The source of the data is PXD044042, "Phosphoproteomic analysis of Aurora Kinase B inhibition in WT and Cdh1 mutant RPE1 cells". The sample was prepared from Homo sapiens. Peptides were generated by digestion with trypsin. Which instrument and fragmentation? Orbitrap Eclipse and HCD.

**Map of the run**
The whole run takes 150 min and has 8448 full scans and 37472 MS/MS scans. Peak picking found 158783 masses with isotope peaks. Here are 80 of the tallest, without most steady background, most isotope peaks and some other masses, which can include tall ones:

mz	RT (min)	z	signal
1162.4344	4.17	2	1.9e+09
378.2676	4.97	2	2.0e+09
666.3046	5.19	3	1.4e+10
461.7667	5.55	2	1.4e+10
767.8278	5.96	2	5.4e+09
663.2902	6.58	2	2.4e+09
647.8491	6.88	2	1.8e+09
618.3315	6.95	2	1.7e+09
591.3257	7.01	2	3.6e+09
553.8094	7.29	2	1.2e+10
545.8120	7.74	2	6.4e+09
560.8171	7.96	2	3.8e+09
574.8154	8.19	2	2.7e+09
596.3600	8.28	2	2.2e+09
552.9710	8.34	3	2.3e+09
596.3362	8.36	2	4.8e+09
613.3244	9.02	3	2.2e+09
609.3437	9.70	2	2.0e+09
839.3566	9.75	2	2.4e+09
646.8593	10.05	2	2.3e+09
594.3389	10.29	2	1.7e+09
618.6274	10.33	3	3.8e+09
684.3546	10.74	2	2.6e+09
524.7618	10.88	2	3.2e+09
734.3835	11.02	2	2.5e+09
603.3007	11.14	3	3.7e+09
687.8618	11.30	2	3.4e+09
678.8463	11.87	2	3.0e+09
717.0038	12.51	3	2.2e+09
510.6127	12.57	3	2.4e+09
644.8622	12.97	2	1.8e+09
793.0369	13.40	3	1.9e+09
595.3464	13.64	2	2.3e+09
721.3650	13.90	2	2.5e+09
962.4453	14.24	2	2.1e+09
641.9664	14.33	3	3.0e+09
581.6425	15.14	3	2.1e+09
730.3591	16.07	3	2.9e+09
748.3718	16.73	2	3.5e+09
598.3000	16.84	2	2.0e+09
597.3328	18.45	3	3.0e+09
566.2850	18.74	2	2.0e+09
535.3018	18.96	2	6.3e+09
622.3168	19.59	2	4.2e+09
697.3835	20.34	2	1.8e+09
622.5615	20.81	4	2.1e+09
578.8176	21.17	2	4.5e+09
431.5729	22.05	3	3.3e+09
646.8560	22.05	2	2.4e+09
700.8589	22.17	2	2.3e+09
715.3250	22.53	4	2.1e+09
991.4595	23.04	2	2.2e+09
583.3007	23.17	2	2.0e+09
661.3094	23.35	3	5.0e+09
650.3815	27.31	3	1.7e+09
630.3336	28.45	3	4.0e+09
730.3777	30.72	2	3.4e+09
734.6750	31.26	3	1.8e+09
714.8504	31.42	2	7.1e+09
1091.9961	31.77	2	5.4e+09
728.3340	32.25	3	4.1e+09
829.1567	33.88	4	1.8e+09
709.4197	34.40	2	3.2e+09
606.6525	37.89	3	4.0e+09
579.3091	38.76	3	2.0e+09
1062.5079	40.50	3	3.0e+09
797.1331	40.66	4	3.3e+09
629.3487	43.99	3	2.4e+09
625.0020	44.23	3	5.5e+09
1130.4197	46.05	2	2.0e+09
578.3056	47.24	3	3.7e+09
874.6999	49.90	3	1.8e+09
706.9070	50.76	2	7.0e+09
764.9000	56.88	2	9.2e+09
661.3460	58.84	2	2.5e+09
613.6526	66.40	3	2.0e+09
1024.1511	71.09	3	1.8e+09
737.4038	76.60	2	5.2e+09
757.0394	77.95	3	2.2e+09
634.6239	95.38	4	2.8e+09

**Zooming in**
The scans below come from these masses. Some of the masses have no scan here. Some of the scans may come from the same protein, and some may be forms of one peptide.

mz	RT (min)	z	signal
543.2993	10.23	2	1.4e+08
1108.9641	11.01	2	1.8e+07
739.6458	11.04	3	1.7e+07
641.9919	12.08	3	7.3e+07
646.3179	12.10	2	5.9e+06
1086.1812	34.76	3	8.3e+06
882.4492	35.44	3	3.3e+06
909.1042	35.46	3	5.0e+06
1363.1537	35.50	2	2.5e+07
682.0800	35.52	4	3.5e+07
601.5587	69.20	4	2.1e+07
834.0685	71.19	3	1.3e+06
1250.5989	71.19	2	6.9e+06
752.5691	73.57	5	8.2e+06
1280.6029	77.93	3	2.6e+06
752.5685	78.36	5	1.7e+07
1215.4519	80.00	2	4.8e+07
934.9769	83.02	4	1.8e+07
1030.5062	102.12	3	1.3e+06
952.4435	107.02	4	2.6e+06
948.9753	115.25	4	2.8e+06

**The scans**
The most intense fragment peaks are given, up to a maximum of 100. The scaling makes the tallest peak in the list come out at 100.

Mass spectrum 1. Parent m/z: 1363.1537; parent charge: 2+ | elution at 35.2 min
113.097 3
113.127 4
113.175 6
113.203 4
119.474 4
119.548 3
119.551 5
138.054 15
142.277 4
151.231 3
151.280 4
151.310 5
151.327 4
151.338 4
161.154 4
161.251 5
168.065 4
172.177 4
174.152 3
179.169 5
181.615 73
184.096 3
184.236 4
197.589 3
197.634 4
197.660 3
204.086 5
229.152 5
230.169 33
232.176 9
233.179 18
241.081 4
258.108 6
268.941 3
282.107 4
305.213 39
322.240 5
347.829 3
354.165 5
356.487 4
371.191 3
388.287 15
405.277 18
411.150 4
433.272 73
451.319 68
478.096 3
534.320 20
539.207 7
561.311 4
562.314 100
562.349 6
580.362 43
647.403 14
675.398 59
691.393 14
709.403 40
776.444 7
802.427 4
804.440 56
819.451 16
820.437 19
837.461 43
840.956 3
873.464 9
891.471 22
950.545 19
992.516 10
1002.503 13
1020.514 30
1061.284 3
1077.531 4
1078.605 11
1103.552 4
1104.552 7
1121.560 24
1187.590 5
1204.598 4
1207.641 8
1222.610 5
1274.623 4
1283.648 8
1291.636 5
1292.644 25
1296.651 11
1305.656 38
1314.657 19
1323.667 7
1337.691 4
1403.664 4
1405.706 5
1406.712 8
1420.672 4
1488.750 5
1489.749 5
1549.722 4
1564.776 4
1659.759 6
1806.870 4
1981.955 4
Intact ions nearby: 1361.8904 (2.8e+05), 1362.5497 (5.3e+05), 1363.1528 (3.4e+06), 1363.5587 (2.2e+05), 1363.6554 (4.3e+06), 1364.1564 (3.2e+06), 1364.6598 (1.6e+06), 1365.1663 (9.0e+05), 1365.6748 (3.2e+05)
Interpreted peaks: 562.314: b2, 433.272: b1, 451.319: y1, 675.398: b3, 804.440: b4, 837.461: y4, 580.362: y2, 709.403: y3, 305.213: tag ion, 1020.514: b6, 1121.560: b7, 891.471: b5, 534.320: a2, 950.545: y5, 820.437: y4-17, 405.277: a1, 819.451: y4-18, 647.403: a3, 691.393: y3-18, 1002.503: b6-18, 1078.605: y6, 992.516: a6, 873.464: b5-18, 1207.641: y7, 1406.712: y9-98 iso1, 776.444: a4, 562.349: y2-18, 258.108: int(EQ), 1291.636: b9-98, 1222.610: b8, 1405.706: y9-98, 1204.598: b8-18, 1420.672: b10-98, 1103.552: b7-18, 1549.722: b11-98, 371.191: int(EQI)
Candidates, best first: {"[+304.2071]-QEIESETTS[+79.9663]EEQIQEEK[+304.2071]": "very high"}
Source protein: Versican core protein (VCAN, P13611)

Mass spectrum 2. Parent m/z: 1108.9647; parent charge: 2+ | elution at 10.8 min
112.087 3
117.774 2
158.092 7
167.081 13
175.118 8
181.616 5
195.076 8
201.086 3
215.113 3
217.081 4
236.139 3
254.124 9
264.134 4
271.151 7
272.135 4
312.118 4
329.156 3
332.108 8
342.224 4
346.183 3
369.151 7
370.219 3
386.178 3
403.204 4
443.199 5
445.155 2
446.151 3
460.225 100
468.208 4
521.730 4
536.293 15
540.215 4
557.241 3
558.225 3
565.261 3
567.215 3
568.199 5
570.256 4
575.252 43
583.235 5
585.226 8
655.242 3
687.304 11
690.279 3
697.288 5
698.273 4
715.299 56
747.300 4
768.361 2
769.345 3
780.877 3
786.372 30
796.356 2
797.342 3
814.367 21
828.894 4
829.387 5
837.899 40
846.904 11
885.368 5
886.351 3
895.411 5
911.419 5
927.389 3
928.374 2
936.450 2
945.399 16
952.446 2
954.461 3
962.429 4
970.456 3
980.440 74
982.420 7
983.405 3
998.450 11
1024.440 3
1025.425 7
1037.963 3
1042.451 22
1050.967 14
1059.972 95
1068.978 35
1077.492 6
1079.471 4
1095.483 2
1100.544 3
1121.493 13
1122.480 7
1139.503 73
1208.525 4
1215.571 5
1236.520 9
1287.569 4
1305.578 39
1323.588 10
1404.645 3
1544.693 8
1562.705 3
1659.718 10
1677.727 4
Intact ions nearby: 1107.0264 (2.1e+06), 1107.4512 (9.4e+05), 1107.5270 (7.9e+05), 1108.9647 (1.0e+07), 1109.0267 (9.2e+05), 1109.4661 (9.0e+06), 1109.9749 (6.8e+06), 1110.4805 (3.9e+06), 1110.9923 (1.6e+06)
Interpreted peaks: 460.225: y6, 1059.972: precursor-98^2+, 980.440: b9-98, 1139.503: y13, 715.299: b6, 575.252: y7, 837.899: y18-98^2+, 1305.578: y15-98, 786.372: a7, 1042.451: y12, 814.367: b7, 945.399: y11, 1121.493: y13-18, 687.304: a6, 1659.718: b16-98, 1544.693: b15-98, 175.118: y1, 332.108: int(SED), 1025.425: y12-17, 271.151: y3-18, 1122.480: y13-17, 158.092: y1-17, 1077.492: b10-98, 895.411: y19-98^2+, 697.288: b6-18, 443.199: y6-17, 583.235: int(PPTGDD), 911.419: b8, 312.118: b3-18, 570.256: y13^2+, 521.730: y12^2+, 747.300: y9, 1208.525: y14-98, 698.273: b6-17, 468.208: int(PPTGD), 272.135: y3-17, 217.081: int(SE), 403.204: y5, 690.279: y8, 780.877: y17-98^2+, 1024.440: y12-18, 386.178: y5-17, 370.219: int(NRV), 558.225: y7-17, 565.261: int(PPPTGD), 446.151: int(SEDN), 329.156: y4-17, 346.183: y4, 927.389: y11-18, 1404.645: y16-98, 112.087: R-17 immonium, 215.113: y2-17, 557.241: y7-18, 797.342: b7-17, 201.086: b2, 796.356: b7-18, 445.155: b4, 928.374: y11-17
Candidates, best first: {"[+42.0106]-ASEDNRVPS[+79.9663]PPPTGDDGGGGGR": "very high"}
Source protein: Lipopolysaccharide-responsive and beige-like anchor protein (LRBA, P50851)

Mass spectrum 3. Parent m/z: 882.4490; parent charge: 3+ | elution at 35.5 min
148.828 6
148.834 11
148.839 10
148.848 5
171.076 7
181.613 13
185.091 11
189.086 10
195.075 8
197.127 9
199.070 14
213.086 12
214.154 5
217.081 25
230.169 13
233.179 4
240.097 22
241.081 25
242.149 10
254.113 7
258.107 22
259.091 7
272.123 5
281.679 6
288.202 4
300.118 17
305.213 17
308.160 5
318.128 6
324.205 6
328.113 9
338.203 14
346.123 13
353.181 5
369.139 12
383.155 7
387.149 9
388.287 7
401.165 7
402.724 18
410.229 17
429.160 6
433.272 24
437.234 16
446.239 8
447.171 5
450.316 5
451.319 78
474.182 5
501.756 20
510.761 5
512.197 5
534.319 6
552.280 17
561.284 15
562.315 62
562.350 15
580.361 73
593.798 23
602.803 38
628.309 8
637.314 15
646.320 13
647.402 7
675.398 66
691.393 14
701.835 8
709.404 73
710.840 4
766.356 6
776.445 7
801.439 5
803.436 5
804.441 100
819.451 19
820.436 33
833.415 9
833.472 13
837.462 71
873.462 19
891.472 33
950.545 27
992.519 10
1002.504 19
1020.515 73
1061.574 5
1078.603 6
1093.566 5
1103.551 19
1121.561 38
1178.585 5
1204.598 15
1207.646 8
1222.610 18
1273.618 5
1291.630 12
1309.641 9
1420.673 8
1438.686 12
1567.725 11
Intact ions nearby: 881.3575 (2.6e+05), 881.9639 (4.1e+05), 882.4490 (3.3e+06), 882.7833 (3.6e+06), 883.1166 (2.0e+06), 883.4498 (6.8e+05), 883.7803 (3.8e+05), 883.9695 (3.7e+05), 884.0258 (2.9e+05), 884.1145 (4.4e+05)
Against scan 1, this peptide measures about 79.97 Da lighter. Recurring here: scan 1's b8, y1, y2, y3, y4, y5, y6 and y7.
Interpreted peaks: 804.441: b4, 451.319: y1, 580.361: y2, 1020.515: b6, 709.404: y3, 837.462: y4, 675.398: b3, 562.315: b2, 1121.561: b7, 820.436: y4-17, 891.472: b5, 950.545: y5, 217.081: int(ES), 241.081: int(EE-18), 433.272: b1, 258.107: int(EQ), 240.097: int(EQ-18), 1103.551: b7-18, 819.451: y4-18, 1002.504: b6-18, 873.462: b5-18, 1222.610: b8, 410.229: y4-18^2+, 300.118: int(SET-18), 305.213: tag ion, 562.350: y2-18, 1204.598: b8-18, 199.070: int(ES-18), 691.393: y3-18, 346.123: int(ESE), 1438.686: b10, 1291.630: b9-18, 369.139: int(EEQ-18), 1567.725: b11, 242.149: int(QI), 189.086: int(TS), 992.519: a6, 328.113: int(ESE-18), 1309.641: b9, 387.149: int(EEQ), 1207.646: y7, 1420.673: b10-18, 647.402: a3, 776.445: a4, 259.091: int(EE), 171.076: int(TS-18), 318.128: int(SET), 534.319: a2, 281.679: y2-18^2+, 1078.603: y6, 214.154: int(QI-28), 1061.574: y6-17, 1093.566: a7, 447.171: int(ESET), 474.182: int(SEEQ)
Candidates, best first: {"[+304.2071]-QEIESETTSEEQIQEEK[+304.2071]": "very high"}
Source protein: Versican core protein (VCAN, P13611)

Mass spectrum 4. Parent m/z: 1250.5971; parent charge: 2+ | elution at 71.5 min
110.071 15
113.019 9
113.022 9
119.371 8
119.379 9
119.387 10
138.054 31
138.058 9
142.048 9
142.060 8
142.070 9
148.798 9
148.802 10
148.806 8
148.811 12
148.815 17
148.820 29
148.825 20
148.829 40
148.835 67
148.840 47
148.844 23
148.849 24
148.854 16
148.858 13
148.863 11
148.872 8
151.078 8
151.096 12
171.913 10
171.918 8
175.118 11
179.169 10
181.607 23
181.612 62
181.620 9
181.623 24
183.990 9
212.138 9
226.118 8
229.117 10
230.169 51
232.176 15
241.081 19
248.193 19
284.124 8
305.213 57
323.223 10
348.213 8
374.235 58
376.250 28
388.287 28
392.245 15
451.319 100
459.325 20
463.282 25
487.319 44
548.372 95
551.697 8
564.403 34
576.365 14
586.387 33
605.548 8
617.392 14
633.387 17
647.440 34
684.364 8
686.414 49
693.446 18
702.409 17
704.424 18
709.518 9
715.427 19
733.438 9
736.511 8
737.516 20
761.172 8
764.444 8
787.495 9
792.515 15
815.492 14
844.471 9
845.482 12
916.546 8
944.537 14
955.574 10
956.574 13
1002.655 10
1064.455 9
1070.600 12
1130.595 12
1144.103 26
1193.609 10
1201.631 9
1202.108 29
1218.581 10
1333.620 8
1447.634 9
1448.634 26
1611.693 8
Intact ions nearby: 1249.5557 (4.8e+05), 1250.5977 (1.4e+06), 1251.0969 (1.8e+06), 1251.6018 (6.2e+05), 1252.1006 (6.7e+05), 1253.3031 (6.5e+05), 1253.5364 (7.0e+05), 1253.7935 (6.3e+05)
Interpreted peaks: 451.319: y1, 305.213: tag ion, 487.319: b2-98, 564.403: y2, 586.387: b3-98, 715.427: b4-98, 693.446: y3, 792.515: y4, 1070.600: y6, 955.574: y5, 1447.634: b10-98, 844.471: b5-98, 684.364: b3
Candidates, best first: {"[+304.2071]-S[+79.9663]IVEEEEDDDYVELK[+304.2071]": "very high"}
Source protein: Lipopolysaccharide-responsive and beige-like anchor protein (LRBA, P50851)

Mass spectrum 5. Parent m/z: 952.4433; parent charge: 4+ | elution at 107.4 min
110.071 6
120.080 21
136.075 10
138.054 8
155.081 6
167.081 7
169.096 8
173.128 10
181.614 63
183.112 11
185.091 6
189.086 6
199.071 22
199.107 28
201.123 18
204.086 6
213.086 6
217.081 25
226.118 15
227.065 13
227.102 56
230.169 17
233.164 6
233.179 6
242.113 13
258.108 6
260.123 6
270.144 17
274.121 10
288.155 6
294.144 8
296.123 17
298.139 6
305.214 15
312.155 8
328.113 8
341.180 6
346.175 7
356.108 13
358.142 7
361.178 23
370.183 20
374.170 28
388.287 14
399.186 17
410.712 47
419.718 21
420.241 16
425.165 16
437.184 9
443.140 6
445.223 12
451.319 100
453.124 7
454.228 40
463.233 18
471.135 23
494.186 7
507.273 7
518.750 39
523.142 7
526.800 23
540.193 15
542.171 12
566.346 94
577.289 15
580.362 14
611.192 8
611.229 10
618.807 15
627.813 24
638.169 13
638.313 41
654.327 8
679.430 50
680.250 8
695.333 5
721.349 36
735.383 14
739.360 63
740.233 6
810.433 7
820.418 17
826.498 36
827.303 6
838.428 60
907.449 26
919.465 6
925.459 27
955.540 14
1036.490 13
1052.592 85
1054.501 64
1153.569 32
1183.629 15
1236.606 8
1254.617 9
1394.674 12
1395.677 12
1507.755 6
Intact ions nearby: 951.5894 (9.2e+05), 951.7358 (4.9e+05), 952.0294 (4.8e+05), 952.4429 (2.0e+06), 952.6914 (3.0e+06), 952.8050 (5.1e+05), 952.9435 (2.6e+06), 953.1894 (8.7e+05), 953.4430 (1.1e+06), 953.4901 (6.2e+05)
Interpreted peaks: 451.319: y1, 566.346: y2, 1052.592: y6, 1054.501: b7, 739.360: b4, 838.428: b5, 227.102: int(PE), 679.430: y3, 638.313: b3, 826.498: y4, 721.349: b4-18, 1153.569: b8, 199.107: int(PE-28), 374.170: int(PEF), 925.459: b6, 907.449: b6-18, 217.081: int(SE), 526.800: y6^2+, 199.071: int(SE-18), 120.080: F immonium, 201.123: int(TV), 270.144: int(TVS-18), 820.418: b5-18, 420.241: b1, 305.214: tag ion, 1183.629: y7, 955.540: y5, 242.113: int(TAS-18), 1036.490: b7-18, 1395.677: b11-18 iso1, 1394.674: b11-18, 183.112: int(TV-18), 173.128: int(TV-28), 1254.617: b9, 1236.606: b9-18, 167.081: int(PS-18), 507.273: b2, 358.142: int(EMP), 810.433: a5, 185.091: int(PS), 189.086: int(SE-28), 1507.755: b12-18, 288.155: int(TVS), 260.123: int(TAS)
Candidates, best first: {"[+304.2071]-DSMTVSEVTASISS[+79.9663]PSEEDASEMPEFLDK[+304.2071]": "low", "[+304.2071]-DSMTVSEVTAS[+79.9663]ISSPSEEDASEMPEFLDK[+304.2071]": "very low", "[+304.2071]-DSMTVSEVTASIS[+79.9663]SPSEEDASEMPEFLDK[+304.2071]": "very low", "[+304.2071]-DSMTVSEVTASISSPS[+79.9663]EEDASEMPEFLDK[+304.2071]": "very low"}
The doubt is over which residue is modified.
Source protein: Lipopolysaccharide-responsive and beige-like anchor protein (LRBA, P50851)

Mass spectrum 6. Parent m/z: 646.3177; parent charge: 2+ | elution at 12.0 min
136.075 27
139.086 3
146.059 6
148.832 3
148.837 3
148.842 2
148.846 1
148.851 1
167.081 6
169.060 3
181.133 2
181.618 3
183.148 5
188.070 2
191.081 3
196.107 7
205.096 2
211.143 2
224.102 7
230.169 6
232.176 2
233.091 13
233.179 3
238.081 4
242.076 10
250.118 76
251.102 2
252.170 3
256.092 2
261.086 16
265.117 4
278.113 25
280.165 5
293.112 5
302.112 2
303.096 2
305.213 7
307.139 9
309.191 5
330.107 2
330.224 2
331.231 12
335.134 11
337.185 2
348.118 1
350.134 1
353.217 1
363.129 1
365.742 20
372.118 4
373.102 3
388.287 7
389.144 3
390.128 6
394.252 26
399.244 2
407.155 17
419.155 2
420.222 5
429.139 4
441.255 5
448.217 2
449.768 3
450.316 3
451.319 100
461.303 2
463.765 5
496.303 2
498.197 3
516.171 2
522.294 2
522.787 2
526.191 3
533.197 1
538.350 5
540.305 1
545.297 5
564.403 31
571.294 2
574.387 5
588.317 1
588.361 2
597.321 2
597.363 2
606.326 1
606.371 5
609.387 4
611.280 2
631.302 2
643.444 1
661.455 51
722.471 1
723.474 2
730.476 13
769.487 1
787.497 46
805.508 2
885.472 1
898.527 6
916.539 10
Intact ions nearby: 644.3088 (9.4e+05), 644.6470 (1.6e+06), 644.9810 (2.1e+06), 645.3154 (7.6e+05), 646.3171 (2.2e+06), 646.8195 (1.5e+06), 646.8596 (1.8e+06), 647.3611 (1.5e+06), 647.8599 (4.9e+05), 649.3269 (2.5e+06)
Interpreted peaks: nothing assigned
Candidates, best first: unidentified

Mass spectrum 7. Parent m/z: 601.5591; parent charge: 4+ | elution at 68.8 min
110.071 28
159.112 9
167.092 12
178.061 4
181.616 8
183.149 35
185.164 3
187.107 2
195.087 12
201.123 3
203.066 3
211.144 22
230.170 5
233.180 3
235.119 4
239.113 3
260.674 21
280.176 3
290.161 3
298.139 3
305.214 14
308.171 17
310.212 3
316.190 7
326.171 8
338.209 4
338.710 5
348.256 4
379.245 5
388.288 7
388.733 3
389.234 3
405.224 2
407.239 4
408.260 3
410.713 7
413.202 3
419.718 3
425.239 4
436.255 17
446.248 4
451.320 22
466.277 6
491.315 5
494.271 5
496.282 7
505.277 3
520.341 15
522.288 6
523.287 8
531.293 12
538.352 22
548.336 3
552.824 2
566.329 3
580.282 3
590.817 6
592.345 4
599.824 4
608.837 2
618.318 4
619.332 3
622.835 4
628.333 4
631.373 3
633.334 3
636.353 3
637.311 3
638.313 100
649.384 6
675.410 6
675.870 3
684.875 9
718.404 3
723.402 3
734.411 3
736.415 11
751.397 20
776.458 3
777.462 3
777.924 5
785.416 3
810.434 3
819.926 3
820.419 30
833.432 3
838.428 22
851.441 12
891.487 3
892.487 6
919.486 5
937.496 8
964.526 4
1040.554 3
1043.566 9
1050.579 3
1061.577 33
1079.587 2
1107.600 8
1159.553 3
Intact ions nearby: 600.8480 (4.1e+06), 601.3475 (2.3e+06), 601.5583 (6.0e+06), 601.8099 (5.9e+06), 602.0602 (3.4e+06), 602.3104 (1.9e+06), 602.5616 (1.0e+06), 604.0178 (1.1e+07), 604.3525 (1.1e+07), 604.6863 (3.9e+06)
Interpreted peaks: 638.313: b3, 183.149: int(PI-28), 1061.577: y7-98, 820.419: b5-18, 110.071: H immonium, 451.320: y1, 211.144: int(PI), 838.428: b5, 260.674: y2-98^2+, 751.397: b4, 308.171: int(IGH), 436.255: b1, 520.341: y2-98, 305.214: tag ion, 195.087: int(GH), 851.441: y5-98, 531.293: y7-98^2+, 167.092: int(GH-28), 736.415: y4-98, 159.112: int(SV-28), 684.875: y10-98^2+, 1107.600: b8, 326.171: int(PID), 523.287: b2, 937.496: b6, 649.384: y3-98, 777.924: y12-98^2+, 919.486: b6-18, 599.824: y8-98^2+, 628.333: y9-98^2+, 407.239: int(VIGH), 964.526: y6-98, 618.318: y2, 235.119: int(HP), 622.835: b9^2+, 1050.579: b7, 580.282: y7^2+, 785.416: b12^2+, 1159.553: y7, 505.277: b2-18, 810.434: a5, 408.260: a1, 413.202: int(PIDS), 819.926: b13-18^2+, 201.123: int(LS), 203.066: int(SD), 723.402: a4, 734.411: y11-98^2+, 405.224: int(IGHP), 187.107: int(SV)
Candidates, best first: {"[+304.2071]-MSDLSVIGHPIDSES[+79.9663]K[+304.2071]": "moderate", "[+304.2071]-MSDLSVIGHPIDS[+79.9663]ESK[+304.2071]": "very low"}
The doubt is over which residue is modified.
Source protein: Versican core protein (VCAN, P13611)

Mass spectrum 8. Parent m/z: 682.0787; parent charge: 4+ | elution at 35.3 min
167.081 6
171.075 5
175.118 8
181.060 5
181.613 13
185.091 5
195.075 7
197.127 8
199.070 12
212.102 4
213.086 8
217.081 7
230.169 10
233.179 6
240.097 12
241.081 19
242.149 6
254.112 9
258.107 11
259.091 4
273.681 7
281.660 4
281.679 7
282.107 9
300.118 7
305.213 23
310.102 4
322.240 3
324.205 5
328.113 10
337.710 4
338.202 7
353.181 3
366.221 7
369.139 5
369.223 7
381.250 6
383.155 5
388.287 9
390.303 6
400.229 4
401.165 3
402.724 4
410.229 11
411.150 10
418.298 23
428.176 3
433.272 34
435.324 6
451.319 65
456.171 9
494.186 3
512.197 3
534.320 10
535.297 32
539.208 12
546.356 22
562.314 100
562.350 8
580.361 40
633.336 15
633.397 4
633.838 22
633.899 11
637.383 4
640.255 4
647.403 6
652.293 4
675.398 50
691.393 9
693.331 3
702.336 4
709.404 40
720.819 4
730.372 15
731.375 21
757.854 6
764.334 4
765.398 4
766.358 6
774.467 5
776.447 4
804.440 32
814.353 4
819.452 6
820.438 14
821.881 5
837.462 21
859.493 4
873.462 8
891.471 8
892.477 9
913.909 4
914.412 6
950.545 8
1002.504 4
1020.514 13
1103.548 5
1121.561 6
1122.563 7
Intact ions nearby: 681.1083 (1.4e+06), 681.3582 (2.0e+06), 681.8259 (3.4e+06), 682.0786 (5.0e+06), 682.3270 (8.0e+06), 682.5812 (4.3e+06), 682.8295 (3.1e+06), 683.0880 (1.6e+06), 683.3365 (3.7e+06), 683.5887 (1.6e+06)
The same neutral mass as scan 1, in a different charge state and at about the same time. The peaks in common include that scan's b5, b6, b7, y1, y2, y3, y4 and y5.
Interpreted peaks: 562.314: b2, 451.319: y1, 675.398: b3, 709.404: y3, 580.361: y2, 433.272: b1, 804.440: b4, 305.213: tag ion, 837.462: y4, 241.081: int(EE-18), 820.438: y4-17, 1020.514: b6, 199.070: int(ES-18), 240.097: int(EQ-18), 410.229: y4-18^2+, 258.107: int(EQ), 534.320: a2, 691.393: y3-18, 892.477: b5 iso1, 950.545: y5, 562.350: y2-18, 891.471: b5, 873.462: b5-18, 1122.563: b7 iso1, 217.081: int(ES), 281.679: y2-18^2+, 647.403: a3, 242.149: int(QI), 1121.561: b7, 819.452: y4-18, 1103.548: b7-18, 1002.504: b6-18, 776.447: a4, 259.091: int(EE)
Candidates, best first: {"[+304.2071]-QEIESETTS[+79.9663]EEQIQEEK[+304.2071]": "moderate", "[+304.2071]-QEIESETT[+79.9663]SEEQIQEEK[+304.2071]": "very low"}
The doubt is over which residue is modified.
Source protein: Versican core protein (VCAN, P13611)

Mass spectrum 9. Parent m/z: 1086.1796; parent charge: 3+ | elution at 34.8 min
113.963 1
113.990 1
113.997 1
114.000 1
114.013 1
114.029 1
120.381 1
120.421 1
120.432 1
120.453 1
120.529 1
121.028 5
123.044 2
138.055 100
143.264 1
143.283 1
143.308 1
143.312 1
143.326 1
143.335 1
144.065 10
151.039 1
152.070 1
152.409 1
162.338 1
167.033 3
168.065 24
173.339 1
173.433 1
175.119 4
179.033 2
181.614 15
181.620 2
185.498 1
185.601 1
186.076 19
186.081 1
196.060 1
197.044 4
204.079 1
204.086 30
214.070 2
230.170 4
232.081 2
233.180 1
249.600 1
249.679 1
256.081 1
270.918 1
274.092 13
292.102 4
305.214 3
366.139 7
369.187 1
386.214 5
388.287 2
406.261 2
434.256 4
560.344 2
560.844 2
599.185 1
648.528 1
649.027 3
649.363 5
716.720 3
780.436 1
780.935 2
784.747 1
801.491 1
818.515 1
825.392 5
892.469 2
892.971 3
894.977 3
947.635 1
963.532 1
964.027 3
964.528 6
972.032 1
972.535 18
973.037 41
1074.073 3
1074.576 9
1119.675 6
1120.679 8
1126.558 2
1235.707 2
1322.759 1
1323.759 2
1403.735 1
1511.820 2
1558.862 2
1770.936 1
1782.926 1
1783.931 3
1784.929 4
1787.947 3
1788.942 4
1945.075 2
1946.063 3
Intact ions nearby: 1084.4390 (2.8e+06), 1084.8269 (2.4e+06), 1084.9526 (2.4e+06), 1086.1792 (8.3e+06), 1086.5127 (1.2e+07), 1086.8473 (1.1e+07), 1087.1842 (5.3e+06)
Interpreted peaks: 138.055: HexNAc fragment oxonium, 973.037: Y0^2+ iso1, 204.086: HexNAc oxonium, 168.065: HexNAc-2H2O oxonium, 186.076: HexNAc-H2O oxonium, 972.535: Y0^2+, 274.092: NeuAc-H2O oxonium, 144.065: HexNAc fragment oxonium, 1120.679: y7 iso1, 366.139: HexHexNAc oxonium, 1119.675: y7, 386.214: y3, 825.392: b4, 175.119: y1, 292.102: NeuAc oxonium, 434.256: b1, 1074.073: Y1^2+, 305.214: tag ion, 560.844: y7^2+ iso1, 1558.862: b8, 560.344: y7^2+, 406.261: a1, 1126.558: b7, 818.515: y4, 801.491: y4-17, 369.187: y3-17
Candidates, best first: {"[+304.2071]-EFEDSTLK[+304.2071]PNR + O-linked sugar of composition HexNAc2Hex2NeuAc2 (+1312.455 Da) (site open)": "high"}
Source protein: Versican core protein (VCAN, P13611)

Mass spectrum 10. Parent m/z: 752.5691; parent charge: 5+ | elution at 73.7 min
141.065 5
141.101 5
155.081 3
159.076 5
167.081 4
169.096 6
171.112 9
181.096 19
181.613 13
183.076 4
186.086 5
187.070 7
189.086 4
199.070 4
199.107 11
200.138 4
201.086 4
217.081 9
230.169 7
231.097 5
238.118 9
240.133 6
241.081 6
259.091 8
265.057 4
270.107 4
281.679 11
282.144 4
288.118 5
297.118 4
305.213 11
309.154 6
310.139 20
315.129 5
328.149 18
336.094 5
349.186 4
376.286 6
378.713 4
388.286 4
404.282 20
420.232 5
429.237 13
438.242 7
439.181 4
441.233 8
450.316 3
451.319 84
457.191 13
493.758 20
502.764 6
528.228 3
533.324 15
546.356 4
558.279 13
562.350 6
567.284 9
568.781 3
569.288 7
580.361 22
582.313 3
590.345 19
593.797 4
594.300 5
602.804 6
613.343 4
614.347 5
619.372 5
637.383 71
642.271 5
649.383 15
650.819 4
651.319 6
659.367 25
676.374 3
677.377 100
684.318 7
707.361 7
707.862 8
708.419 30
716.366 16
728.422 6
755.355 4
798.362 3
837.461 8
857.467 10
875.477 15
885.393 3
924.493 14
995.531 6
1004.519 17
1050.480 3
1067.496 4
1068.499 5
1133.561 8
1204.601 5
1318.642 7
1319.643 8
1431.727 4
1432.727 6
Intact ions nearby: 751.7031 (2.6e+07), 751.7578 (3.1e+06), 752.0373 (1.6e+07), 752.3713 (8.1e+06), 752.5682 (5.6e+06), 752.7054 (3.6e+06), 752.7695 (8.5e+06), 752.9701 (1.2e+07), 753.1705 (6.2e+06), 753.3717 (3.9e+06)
Interpreted peaks: 677.377: b4, 451.319: y1, 637.383: y3, 708.419: y4, 659.367: b4-18, 580.361: y2, 310.139: int(PTE-18), 404.282: b1, 181.096: int(PT-18), 590.345: b3, 328.149: int(PTE), 1004.519: b7, 875.477: b6, 649.383: a4, 533.324: b2, 924.493: y6, 457.191: int(PTEE), 281.679: y2-18^2+, 305.213: tag ion, 199.107: int(PT), 857.467: b6-18, 217.081: int(SE), 171.112: int(PT-28), 259.091: int(EE), 441.233: int(LPTE), 1133.561: b8, 837.461: y5, 1319.643: b10 iso1, 1318.642: b10, 684.318: int(PTELQD), 569.288: int(PTELQ), 187.070: int(EG), 562.350: a3, 995.531: y7, 376.286: a1, 240.133: int(PAA), 1432.727: b11 iso1, 241.081: int(EE-18), 169.096: int(PA), 336.094: int(S[+79.9663]PA), 642.271: int(PTEEAN), 619.372: y3-18, 159.076: int(AS), 1204.601: b9, 231.097: int(TE), 186.086: int(AN), 288.118: int(ASE), 315.129: int(EAN), 141.065: int(AS-18), 141.101: int(PA-28), 270.107: int(ASE-18), 183.076: int(EA-18), 189.086: int(SE-28), 201.086: int(EA), 1431.727: b11, 265.057: int(S[+79.9663]P), 199.070: int(SE-18), 297.118: int(EAN-18), 528.228: int(PTEEA), 582.313: y9^2+
Candidates, best first: {"[+304.2071]-VEGSPTEEANLPTELQDNSLS[+79.9663]PAASEAGEK[+304.2071]": "moderate", "[+304.2071]-VEGSPTEEANLPTELQDNS[+79.9663]LSPAASEAGEK[+304.2071]": "very low", "[+304.2071]-VEGSPTEEANLPT[+79.9663]ELQDNSLSPAASEAGEK[+304.2071]": "very low"}
The doubt is over which residue is modified.
Source protein: Lipopolysaccharide-responsive and beige-like anchor protein (LRBA, P50851)

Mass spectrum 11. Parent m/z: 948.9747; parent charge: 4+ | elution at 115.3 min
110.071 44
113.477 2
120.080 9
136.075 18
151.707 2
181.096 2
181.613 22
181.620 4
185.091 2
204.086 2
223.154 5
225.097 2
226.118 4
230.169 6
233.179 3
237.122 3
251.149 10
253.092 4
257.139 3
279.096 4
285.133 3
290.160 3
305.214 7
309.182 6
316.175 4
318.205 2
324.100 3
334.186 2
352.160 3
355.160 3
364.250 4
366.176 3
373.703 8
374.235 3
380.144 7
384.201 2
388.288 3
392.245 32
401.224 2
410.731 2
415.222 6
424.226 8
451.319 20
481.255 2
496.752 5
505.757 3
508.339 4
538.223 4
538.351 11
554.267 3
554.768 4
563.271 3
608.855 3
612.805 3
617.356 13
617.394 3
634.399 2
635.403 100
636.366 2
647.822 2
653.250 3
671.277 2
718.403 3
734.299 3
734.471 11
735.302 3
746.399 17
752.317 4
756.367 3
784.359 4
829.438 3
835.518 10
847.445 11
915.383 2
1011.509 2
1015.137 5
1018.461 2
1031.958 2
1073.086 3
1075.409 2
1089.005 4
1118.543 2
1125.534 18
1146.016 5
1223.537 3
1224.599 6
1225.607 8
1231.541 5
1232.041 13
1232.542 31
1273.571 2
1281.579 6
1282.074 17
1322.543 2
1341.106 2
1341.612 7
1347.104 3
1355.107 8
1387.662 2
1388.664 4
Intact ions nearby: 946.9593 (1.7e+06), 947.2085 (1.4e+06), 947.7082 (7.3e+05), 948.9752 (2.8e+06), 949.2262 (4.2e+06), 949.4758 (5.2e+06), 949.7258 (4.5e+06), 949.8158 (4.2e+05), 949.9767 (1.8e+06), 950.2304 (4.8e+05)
Interpreted peaks: 635.403: y3, 110.071: H immonium, 392.245: b1, 1232.542: b18^2+ iso2, 451.319: y1, 1125.534: b7, 136.075: Y immonium, 746.399: b4, 617.356: b3, 1232.041: b18^2+ iso1, 538.351: y2, 847.445: b5, 734.471: y4, 835.518: y5, 251.149: int(HL), 120.080: F immonium, 1225.607: b8 iso1, 305.214: tag ion, 380.144: int(TYD), 1224.599: b8, 1231.541: b18^2+, 223.154: int(HL-28), 226.118: int(PQ), 253.092: int(DH), 364.250: a1, 279.096: int(YD), 734.299: int(PQETYD), 355.160: int(PQE), 829.438: b5-18, 718.403: a4, 257.139: int(FH-28), 324.100: int(YC[+57.0215]), 285.133: int(FH), 352.160: int(VDH), 617.394: y3-18, 366.176: int(DHL), 225.097: int(DH-28), 318.205: y3^2+, 185.091: int(PS), 1387.662: b9, 384.201: int(VFH)
Candidates, best first: {"[+304.2071]-SPQETYDVYC[+57.0215]YVDHLDGDVFHLTVPSK[+304.2071]": "very high"}
Source protein: Versican core protein (VCAN, P13611)

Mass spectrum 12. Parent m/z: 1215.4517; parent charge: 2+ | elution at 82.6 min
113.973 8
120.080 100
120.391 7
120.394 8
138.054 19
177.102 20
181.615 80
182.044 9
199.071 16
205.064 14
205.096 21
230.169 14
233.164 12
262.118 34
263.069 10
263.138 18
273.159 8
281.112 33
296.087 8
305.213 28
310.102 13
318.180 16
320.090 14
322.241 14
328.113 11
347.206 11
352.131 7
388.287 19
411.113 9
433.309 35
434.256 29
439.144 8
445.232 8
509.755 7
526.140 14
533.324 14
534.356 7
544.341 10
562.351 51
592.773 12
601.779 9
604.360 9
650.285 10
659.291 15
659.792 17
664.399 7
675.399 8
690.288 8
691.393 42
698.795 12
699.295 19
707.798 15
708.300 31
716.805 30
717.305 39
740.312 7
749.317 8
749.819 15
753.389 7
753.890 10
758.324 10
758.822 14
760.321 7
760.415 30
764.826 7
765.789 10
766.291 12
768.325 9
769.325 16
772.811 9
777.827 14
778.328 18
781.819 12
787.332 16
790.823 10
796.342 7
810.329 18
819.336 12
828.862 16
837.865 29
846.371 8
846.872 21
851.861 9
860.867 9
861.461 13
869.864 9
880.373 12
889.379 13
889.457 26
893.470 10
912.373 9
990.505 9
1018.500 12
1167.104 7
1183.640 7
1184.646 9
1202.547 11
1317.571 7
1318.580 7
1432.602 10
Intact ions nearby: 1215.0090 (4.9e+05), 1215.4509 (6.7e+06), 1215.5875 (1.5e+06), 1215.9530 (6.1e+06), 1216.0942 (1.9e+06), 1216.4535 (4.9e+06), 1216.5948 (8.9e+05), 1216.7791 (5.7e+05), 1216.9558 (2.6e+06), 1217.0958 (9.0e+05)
Interpreted peaks: nothing assigned
Candidates, best first: unidentified

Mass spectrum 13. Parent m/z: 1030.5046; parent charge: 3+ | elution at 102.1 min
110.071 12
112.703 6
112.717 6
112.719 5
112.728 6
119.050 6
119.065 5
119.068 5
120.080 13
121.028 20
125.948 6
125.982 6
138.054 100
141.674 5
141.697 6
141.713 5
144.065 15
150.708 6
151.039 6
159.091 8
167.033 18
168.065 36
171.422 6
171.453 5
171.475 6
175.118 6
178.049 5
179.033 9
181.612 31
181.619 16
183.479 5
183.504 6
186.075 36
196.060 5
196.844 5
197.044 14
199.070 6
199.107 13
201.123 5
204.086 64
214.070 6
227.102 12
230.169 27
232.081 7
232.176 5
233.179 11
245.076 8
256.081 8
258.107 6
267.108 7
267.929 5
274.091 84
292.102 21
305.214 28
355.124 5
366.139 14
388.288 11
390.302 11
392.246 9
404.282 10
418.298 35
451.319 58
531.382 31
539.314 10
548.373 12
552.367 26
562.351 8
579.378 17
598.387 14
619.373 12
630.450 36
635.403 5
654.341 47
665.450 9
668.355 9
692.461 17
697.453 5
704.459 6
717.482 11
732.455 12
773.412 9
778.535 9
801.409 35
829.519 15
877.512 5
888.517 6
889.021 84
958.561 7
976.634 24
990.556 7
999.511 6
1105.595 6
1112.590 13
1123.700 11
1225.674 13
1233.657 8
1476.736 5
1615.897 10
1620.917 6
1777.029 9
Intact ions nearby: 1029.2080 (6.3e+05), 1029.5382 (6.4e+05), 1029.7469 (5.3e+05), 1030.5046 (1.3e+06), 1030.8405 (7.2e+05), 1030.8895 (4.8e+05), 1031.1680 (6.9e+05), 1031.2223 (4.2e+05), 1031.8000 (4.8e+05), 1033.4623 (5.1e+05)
Interpreted peaks: 138.054: HexNAc fragment oxonium, 889.021: Y0^2+, 274.091: NeuAc-H2O oxonium, 204.086: HexNAc oxonium, 451.319: y1, 654.341: b3, 186.075: HexNAc-H2O oxonium, 168.065: HexNAc-2H2O oxonium, 801.409: b4, 305.214: tag ion, 552.367: y2, 976.634: y6, 292.102: NeuAc oxonium, 144.065: HexNAc fragment oxonium, 366.139: HexHexNAc oxonium, 1225.674: b8, 199.107: int(PT), 120.080: F immonium, 1112.590: b7, 1123.700: y7, 539.314: b2, 1777.029: Y0, 665.450: y3, 773.412: a4, 778.535: y4, 392.246: b1, 562.351: y7^2+, 990.556: Y1^2+, 999.511: b6
Candidates, best first: {"[+304.2071]-SFDFPTLITK[+304.2071] with O-linked sugar of composition HexNAc2Hex2NeuAc2 (+1312.455 Da); the site is not settled": "high"}
Source protein: Versican core protein (VCAN, P13611)

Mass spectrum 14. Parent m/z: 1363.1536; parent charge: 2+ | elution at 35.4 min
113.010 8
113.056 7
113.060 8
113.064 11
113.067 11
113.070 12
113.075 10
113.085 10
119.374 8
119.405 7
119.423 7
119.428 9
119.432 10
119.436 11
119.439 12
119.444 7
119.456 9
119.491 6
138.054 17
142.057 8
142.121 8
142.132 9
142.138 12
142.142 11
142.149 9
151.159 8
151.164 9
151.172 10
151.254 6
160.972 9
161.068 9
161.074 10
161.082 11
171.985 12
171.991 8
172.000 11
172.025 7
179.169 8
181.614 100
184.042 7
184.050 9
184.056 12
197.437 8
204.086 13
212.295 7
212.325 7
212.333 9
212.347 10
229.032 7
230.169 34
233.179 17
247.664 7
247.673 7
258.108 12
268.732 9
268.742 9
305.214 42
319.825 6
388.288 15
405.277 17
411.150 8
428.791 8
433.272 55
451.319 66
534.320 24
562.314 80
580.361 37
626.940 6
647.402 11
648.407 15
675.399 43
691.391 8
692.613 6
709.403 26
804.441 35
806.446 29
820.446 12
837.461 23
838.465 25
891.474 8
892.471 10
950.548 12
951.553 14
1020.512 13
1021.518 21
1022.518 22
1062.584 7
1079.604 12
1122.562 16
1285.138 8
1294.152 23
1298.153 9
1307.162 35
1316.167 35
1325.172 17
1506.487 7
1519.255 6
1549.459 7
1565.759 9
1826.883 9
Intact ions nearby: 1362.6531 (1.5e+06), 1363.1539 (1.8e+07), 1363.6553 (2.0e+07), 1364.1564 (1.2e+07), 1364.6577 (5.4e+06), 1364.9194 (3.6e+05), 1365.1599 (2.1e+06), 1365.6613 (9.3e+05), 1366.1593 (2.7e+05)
Interpreted peaks: 562.314: b2, 451.319: y1, 433.272: b1, 675.399: b3, 305.214: tag ion, 580.361: y2, 804.441: b4, 709.403: y3, 534.320: a2, 837.461: y4, 405.277: a1, 951.553: y5 iso1, 1020.512: b6, 950.548: y5, 647.402: a3, 891.474: b5, 691.391: y3-18
Candidates, best first: {"[+304.2071]-QEIESET[+79.9663]TSEEQIQEEK[+304.2071]": "low", "[+304.2071]-QEIESETTS[+79.9663]EEQIQEEK[+304.2071]": "very low", "[+304.2071]-QEIESETT[+79.9663]SEEQIQEEK[+304.2071]": "very low"}
The doubt is over which residue is modified.
Source protein: Versican core protein (VCAN, P13611)

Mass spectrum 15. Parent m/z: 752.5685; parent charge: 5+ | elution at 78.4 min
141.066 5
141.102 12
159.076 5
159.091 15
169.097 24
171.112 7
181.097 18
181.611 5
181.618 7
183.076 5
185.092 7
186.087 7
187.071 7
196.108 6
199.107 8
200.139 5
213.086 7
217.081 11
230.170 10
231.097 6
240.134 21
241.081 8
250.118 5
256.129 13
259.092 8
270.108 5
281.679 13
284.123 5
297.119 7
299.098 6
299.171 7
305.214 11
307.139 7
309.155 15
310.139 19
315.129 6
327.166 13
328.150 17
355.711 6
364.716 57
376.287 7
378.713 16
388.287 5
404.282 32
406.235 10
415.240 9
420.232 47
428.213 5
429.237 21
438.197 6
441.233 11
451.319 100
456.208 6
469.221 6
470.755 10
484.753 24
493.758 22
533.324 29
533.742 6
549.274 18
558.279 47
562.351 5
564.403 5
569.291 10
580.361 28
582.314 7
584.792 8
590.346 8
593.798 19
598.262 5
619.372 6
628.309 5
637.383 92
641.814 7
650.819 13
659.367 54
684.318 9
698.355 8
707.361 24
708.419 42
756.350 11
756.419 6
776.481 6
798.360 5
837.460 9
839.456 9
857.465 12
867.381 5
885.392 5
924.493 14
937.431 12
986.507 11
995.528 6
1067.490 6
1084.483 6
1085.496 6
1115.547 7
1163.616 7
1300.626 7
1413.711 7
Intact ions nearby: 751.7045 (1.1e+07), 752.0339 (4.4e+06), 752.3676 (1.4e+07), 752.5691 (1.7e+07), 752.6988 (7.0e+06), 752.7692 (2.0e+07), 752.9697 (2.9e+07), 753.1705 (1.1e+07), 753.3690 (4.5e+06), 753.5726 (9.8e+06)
Interpreted peaks: 451.319: y1, 637.383: y3, 659.367: b4-98, 708.419: y4, 404.282: b1, 533.324: b2, 580.361: y2, 240.134: int(PAA), 310.139: int(PTE-18), 328.150: int(PTE), 924.493: y6, 327.166: int(SPAA), 281.679: y2-18^2+, 256.129: int(SPA), 937.431: b6-18, 857.465: b6-98, 441.233: int(LPTE), 305.214: tag ion, 986.507: b7-98, 569.291: int(PTELQ), 684.318: int(PTELQD), 837.460: y5, 590.346: b3, 1413.711: b11-98, 1300.626: b10-98, 582.314: y9^2+, 297.119: int(EAN-18), 1163.616: y9, 376.287: a1, 299.171: int(ANL), 1115.547: b8-98, 456.208: int(PAASE), 1085.496: b7 iso1, 619.372: y3-18, 995.528: y7, 756.419: b5-98, 315.129: int(EAN), 1084.483: b7, 428.213: int(EANL), 562.351: a3
Candidates, best first: {"[+304.2071]-VEGS[+79.9663]PTEEANLPTELQDNSLSPAASEAGEK[+304.2071]": "very high"}
Source protein: Lipopolysaccharide-responsive and beige-like anchor protein (LRBA, P50851)

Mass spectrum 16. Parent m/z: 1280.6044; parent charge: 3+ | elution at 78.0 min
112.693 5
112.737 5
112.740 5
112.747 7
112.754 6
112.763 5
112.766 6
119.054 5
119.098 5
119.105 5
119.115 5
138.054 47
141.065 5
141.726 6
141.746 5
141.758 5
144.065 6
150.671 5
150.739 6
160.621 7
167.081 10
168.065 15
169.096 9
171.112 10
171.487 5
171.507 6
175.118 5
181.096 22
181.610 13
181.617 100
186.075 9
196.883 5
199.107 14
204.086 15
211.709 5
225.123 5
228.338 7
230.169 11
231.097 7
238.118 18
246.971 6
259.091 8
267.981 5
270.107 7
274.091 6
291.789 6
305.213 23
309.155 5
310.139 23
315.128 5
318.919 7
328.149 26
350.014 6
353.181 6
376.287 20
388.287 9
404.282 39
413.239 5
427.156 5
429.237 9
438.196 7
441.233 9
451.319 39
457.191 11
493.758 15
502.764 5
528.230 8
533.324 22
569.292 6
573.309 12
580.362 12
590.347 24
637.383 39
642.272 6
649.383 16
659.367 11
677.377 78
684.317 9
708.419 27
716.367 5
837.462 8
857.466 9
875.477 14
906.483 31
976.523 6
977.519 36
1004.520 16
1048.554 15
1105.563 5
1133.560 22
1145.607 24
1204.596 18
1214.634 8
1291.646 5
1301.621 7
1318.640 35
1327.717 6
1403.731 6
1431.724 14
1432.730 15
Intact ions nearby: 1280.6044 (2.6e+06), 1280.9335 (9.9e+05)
Interpreted peaks: 677.377: b4, 451.319: y1, 637.383: y3, 404.282: b1, 977.519: y7-98, 1318.640: b10, 906.483: y6-98, 708.419: y4, 328.149: int(PTE), 590.347: b3, 1145.607: y9-98, 305.213: tag ion, 310.139: int(PTE-18), 181.096: int(PT-18), 1133.560: b8, 533.324: b2, 376.287: a1, 1204.596: b9, 1004.520: b7, 649.383: a4, 1432.730: b11 iso1, 1048.554: y8-98, 1431.724: b11, 199.107: int(PT), 875.477: b6, 580.362: y2, 573.309: y9-98^2+, 659.367: b4-18, 457.191: int(PTEE), 171.112: int(PT-28), 441.233: int(LPTE), 857.466: b6-18, 684.317: int(PTELQD), 169.096: int(PA), 259.091: int(EE), 837.462: y5, 528.230: int(PTEEA), 1301.621: b10-17, 231.097: int(TE), 1403.731: a11, 642.272: int(PTEEAN), 976.523: a7, 569.292: int(PTELQ), 315.128: int(EAN), 1105.563: a8
Candidates, best first: {"[+304.2071]-VEGSPTEEANLPTELQDNSLS[+79.9663]PAAS[+79.9663]EAGEK[+304.2071] via the M+1 peak": "moderate", "[+304.2071]-VEGSPTEEANLPTELQDNS[+79.9663]LSPAAS[+79.9663]EAGEK[+304.2071] via the M+1 peak": "very low"}
The doubt is over which residue is modified.
Source protein: Lipopolysaccharide-responsive and beige-like anchor protein (LRBA, P50851)

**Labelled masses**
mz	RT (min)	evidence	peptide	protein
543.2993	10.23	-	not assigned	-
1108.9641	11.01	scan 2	[+42.0106]-ASEDNRVPS[+79.9663]PPPTGDDGGGGGR	LRBA
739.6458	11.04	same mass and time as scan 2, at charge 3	[+42.0106]-ASEDNRVPS[+79.9663]PPPTGDDGGGGGR	LRBA
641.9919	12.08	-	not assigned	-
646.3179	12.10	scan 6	not assigned	-
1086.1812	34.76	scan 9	[+304.2071]-EFEDSTLK[+304.2071]PNR with O-linked sugar of composition HexNAc2Hex2NeuAc2 (+1312.455 Da); the site is not settled	VCAN
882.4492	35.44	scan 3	[+304.2071]-QEIESETTSEEQIQEEK[+304.2071]	VCAN
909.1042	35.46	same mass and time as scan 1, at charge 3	[+304.2071]-QEIESETTS[+79.9663]EEQIQEEK[+304.2071]	VCAN
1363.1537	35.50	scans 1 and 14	[+304.2071]-QEIESETTS[+79.9663]EEQIQEEK[+304.2071]	VCAN
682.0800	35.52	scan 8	[+304.2071]-QEIESETTS[+79.9663]EEQIQEEK[+304.2071] (site uncertain)	VCAN
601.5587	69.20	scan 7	[+304.2071]-MSDLSVIGHPIDSES[+79.9663]K[+304.2071] (site uncertain)	VCAN
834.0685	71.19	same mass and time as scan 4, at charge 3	[+304.2071]-S[+79.9663]IVEEEEDDDYVELK[+304.2071]	LRBA
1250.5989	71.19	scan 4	[+304.2071]-S[+79.9663]IVEEEEDDDYVELK[+304.2071]	LRBA
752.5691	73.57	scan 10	[+304.2071]-VEGSPTEEANLPTELQDNSLS[+79.9663]PAASEAGEK[+304.2071] (site uncertain)	LRBA
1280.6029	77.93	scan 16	[+304.2071]-VEGSPTEEANLPTELQDNSLS[+79.9663]PAAS[+79.9663]EAGEK[+304.2071] via the M+1 peak (site uncertain)	LRBA
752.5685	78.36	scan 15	[+304.2071]-VEGS[+79.9663]PTEEANLPTELQDNSLSPAASEAGEK[+304.2071]	LRBA
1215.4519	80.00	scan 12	not assigned	-
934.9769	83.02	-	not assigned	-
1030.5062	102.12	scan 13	[+304.2071]-SFDFPTLITK[+304.2071] + O-linked sugar of composition HexNAc2Hex2NeuAc2 (+1312.455 Da) (site open)	VCAN
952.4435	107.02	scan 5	[+304.2071]-DSMTVSEVTASISS[+79.9663]PSEEDASEMPEFLDK[+304.2071] (site uncertain)	LRBA
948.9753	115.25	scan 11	[+304.2071]-SPQETYDVYC[+57.0215]YVDHLDGDVFHLTVPSK[+304.2071]	VCAN

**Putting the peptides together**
- Scans 1, 3, 7, 8, 9, 11, 13 and 14: 5 peptides of Versican core protein (VCAN, P13611). These scans cover residues 234-260, 746-755, 1337-1352, 2108-2124 and 2526-2536 of its 3396 residues.
- Scans 2, 4, 5, 10, 15 and 16: 4 peptides of Lipopolysaccharide-responsive and beige-like anchor protein (LRBA, P50851). These scans cover residues 2-23 and 1071-1144 of its 2863 residues.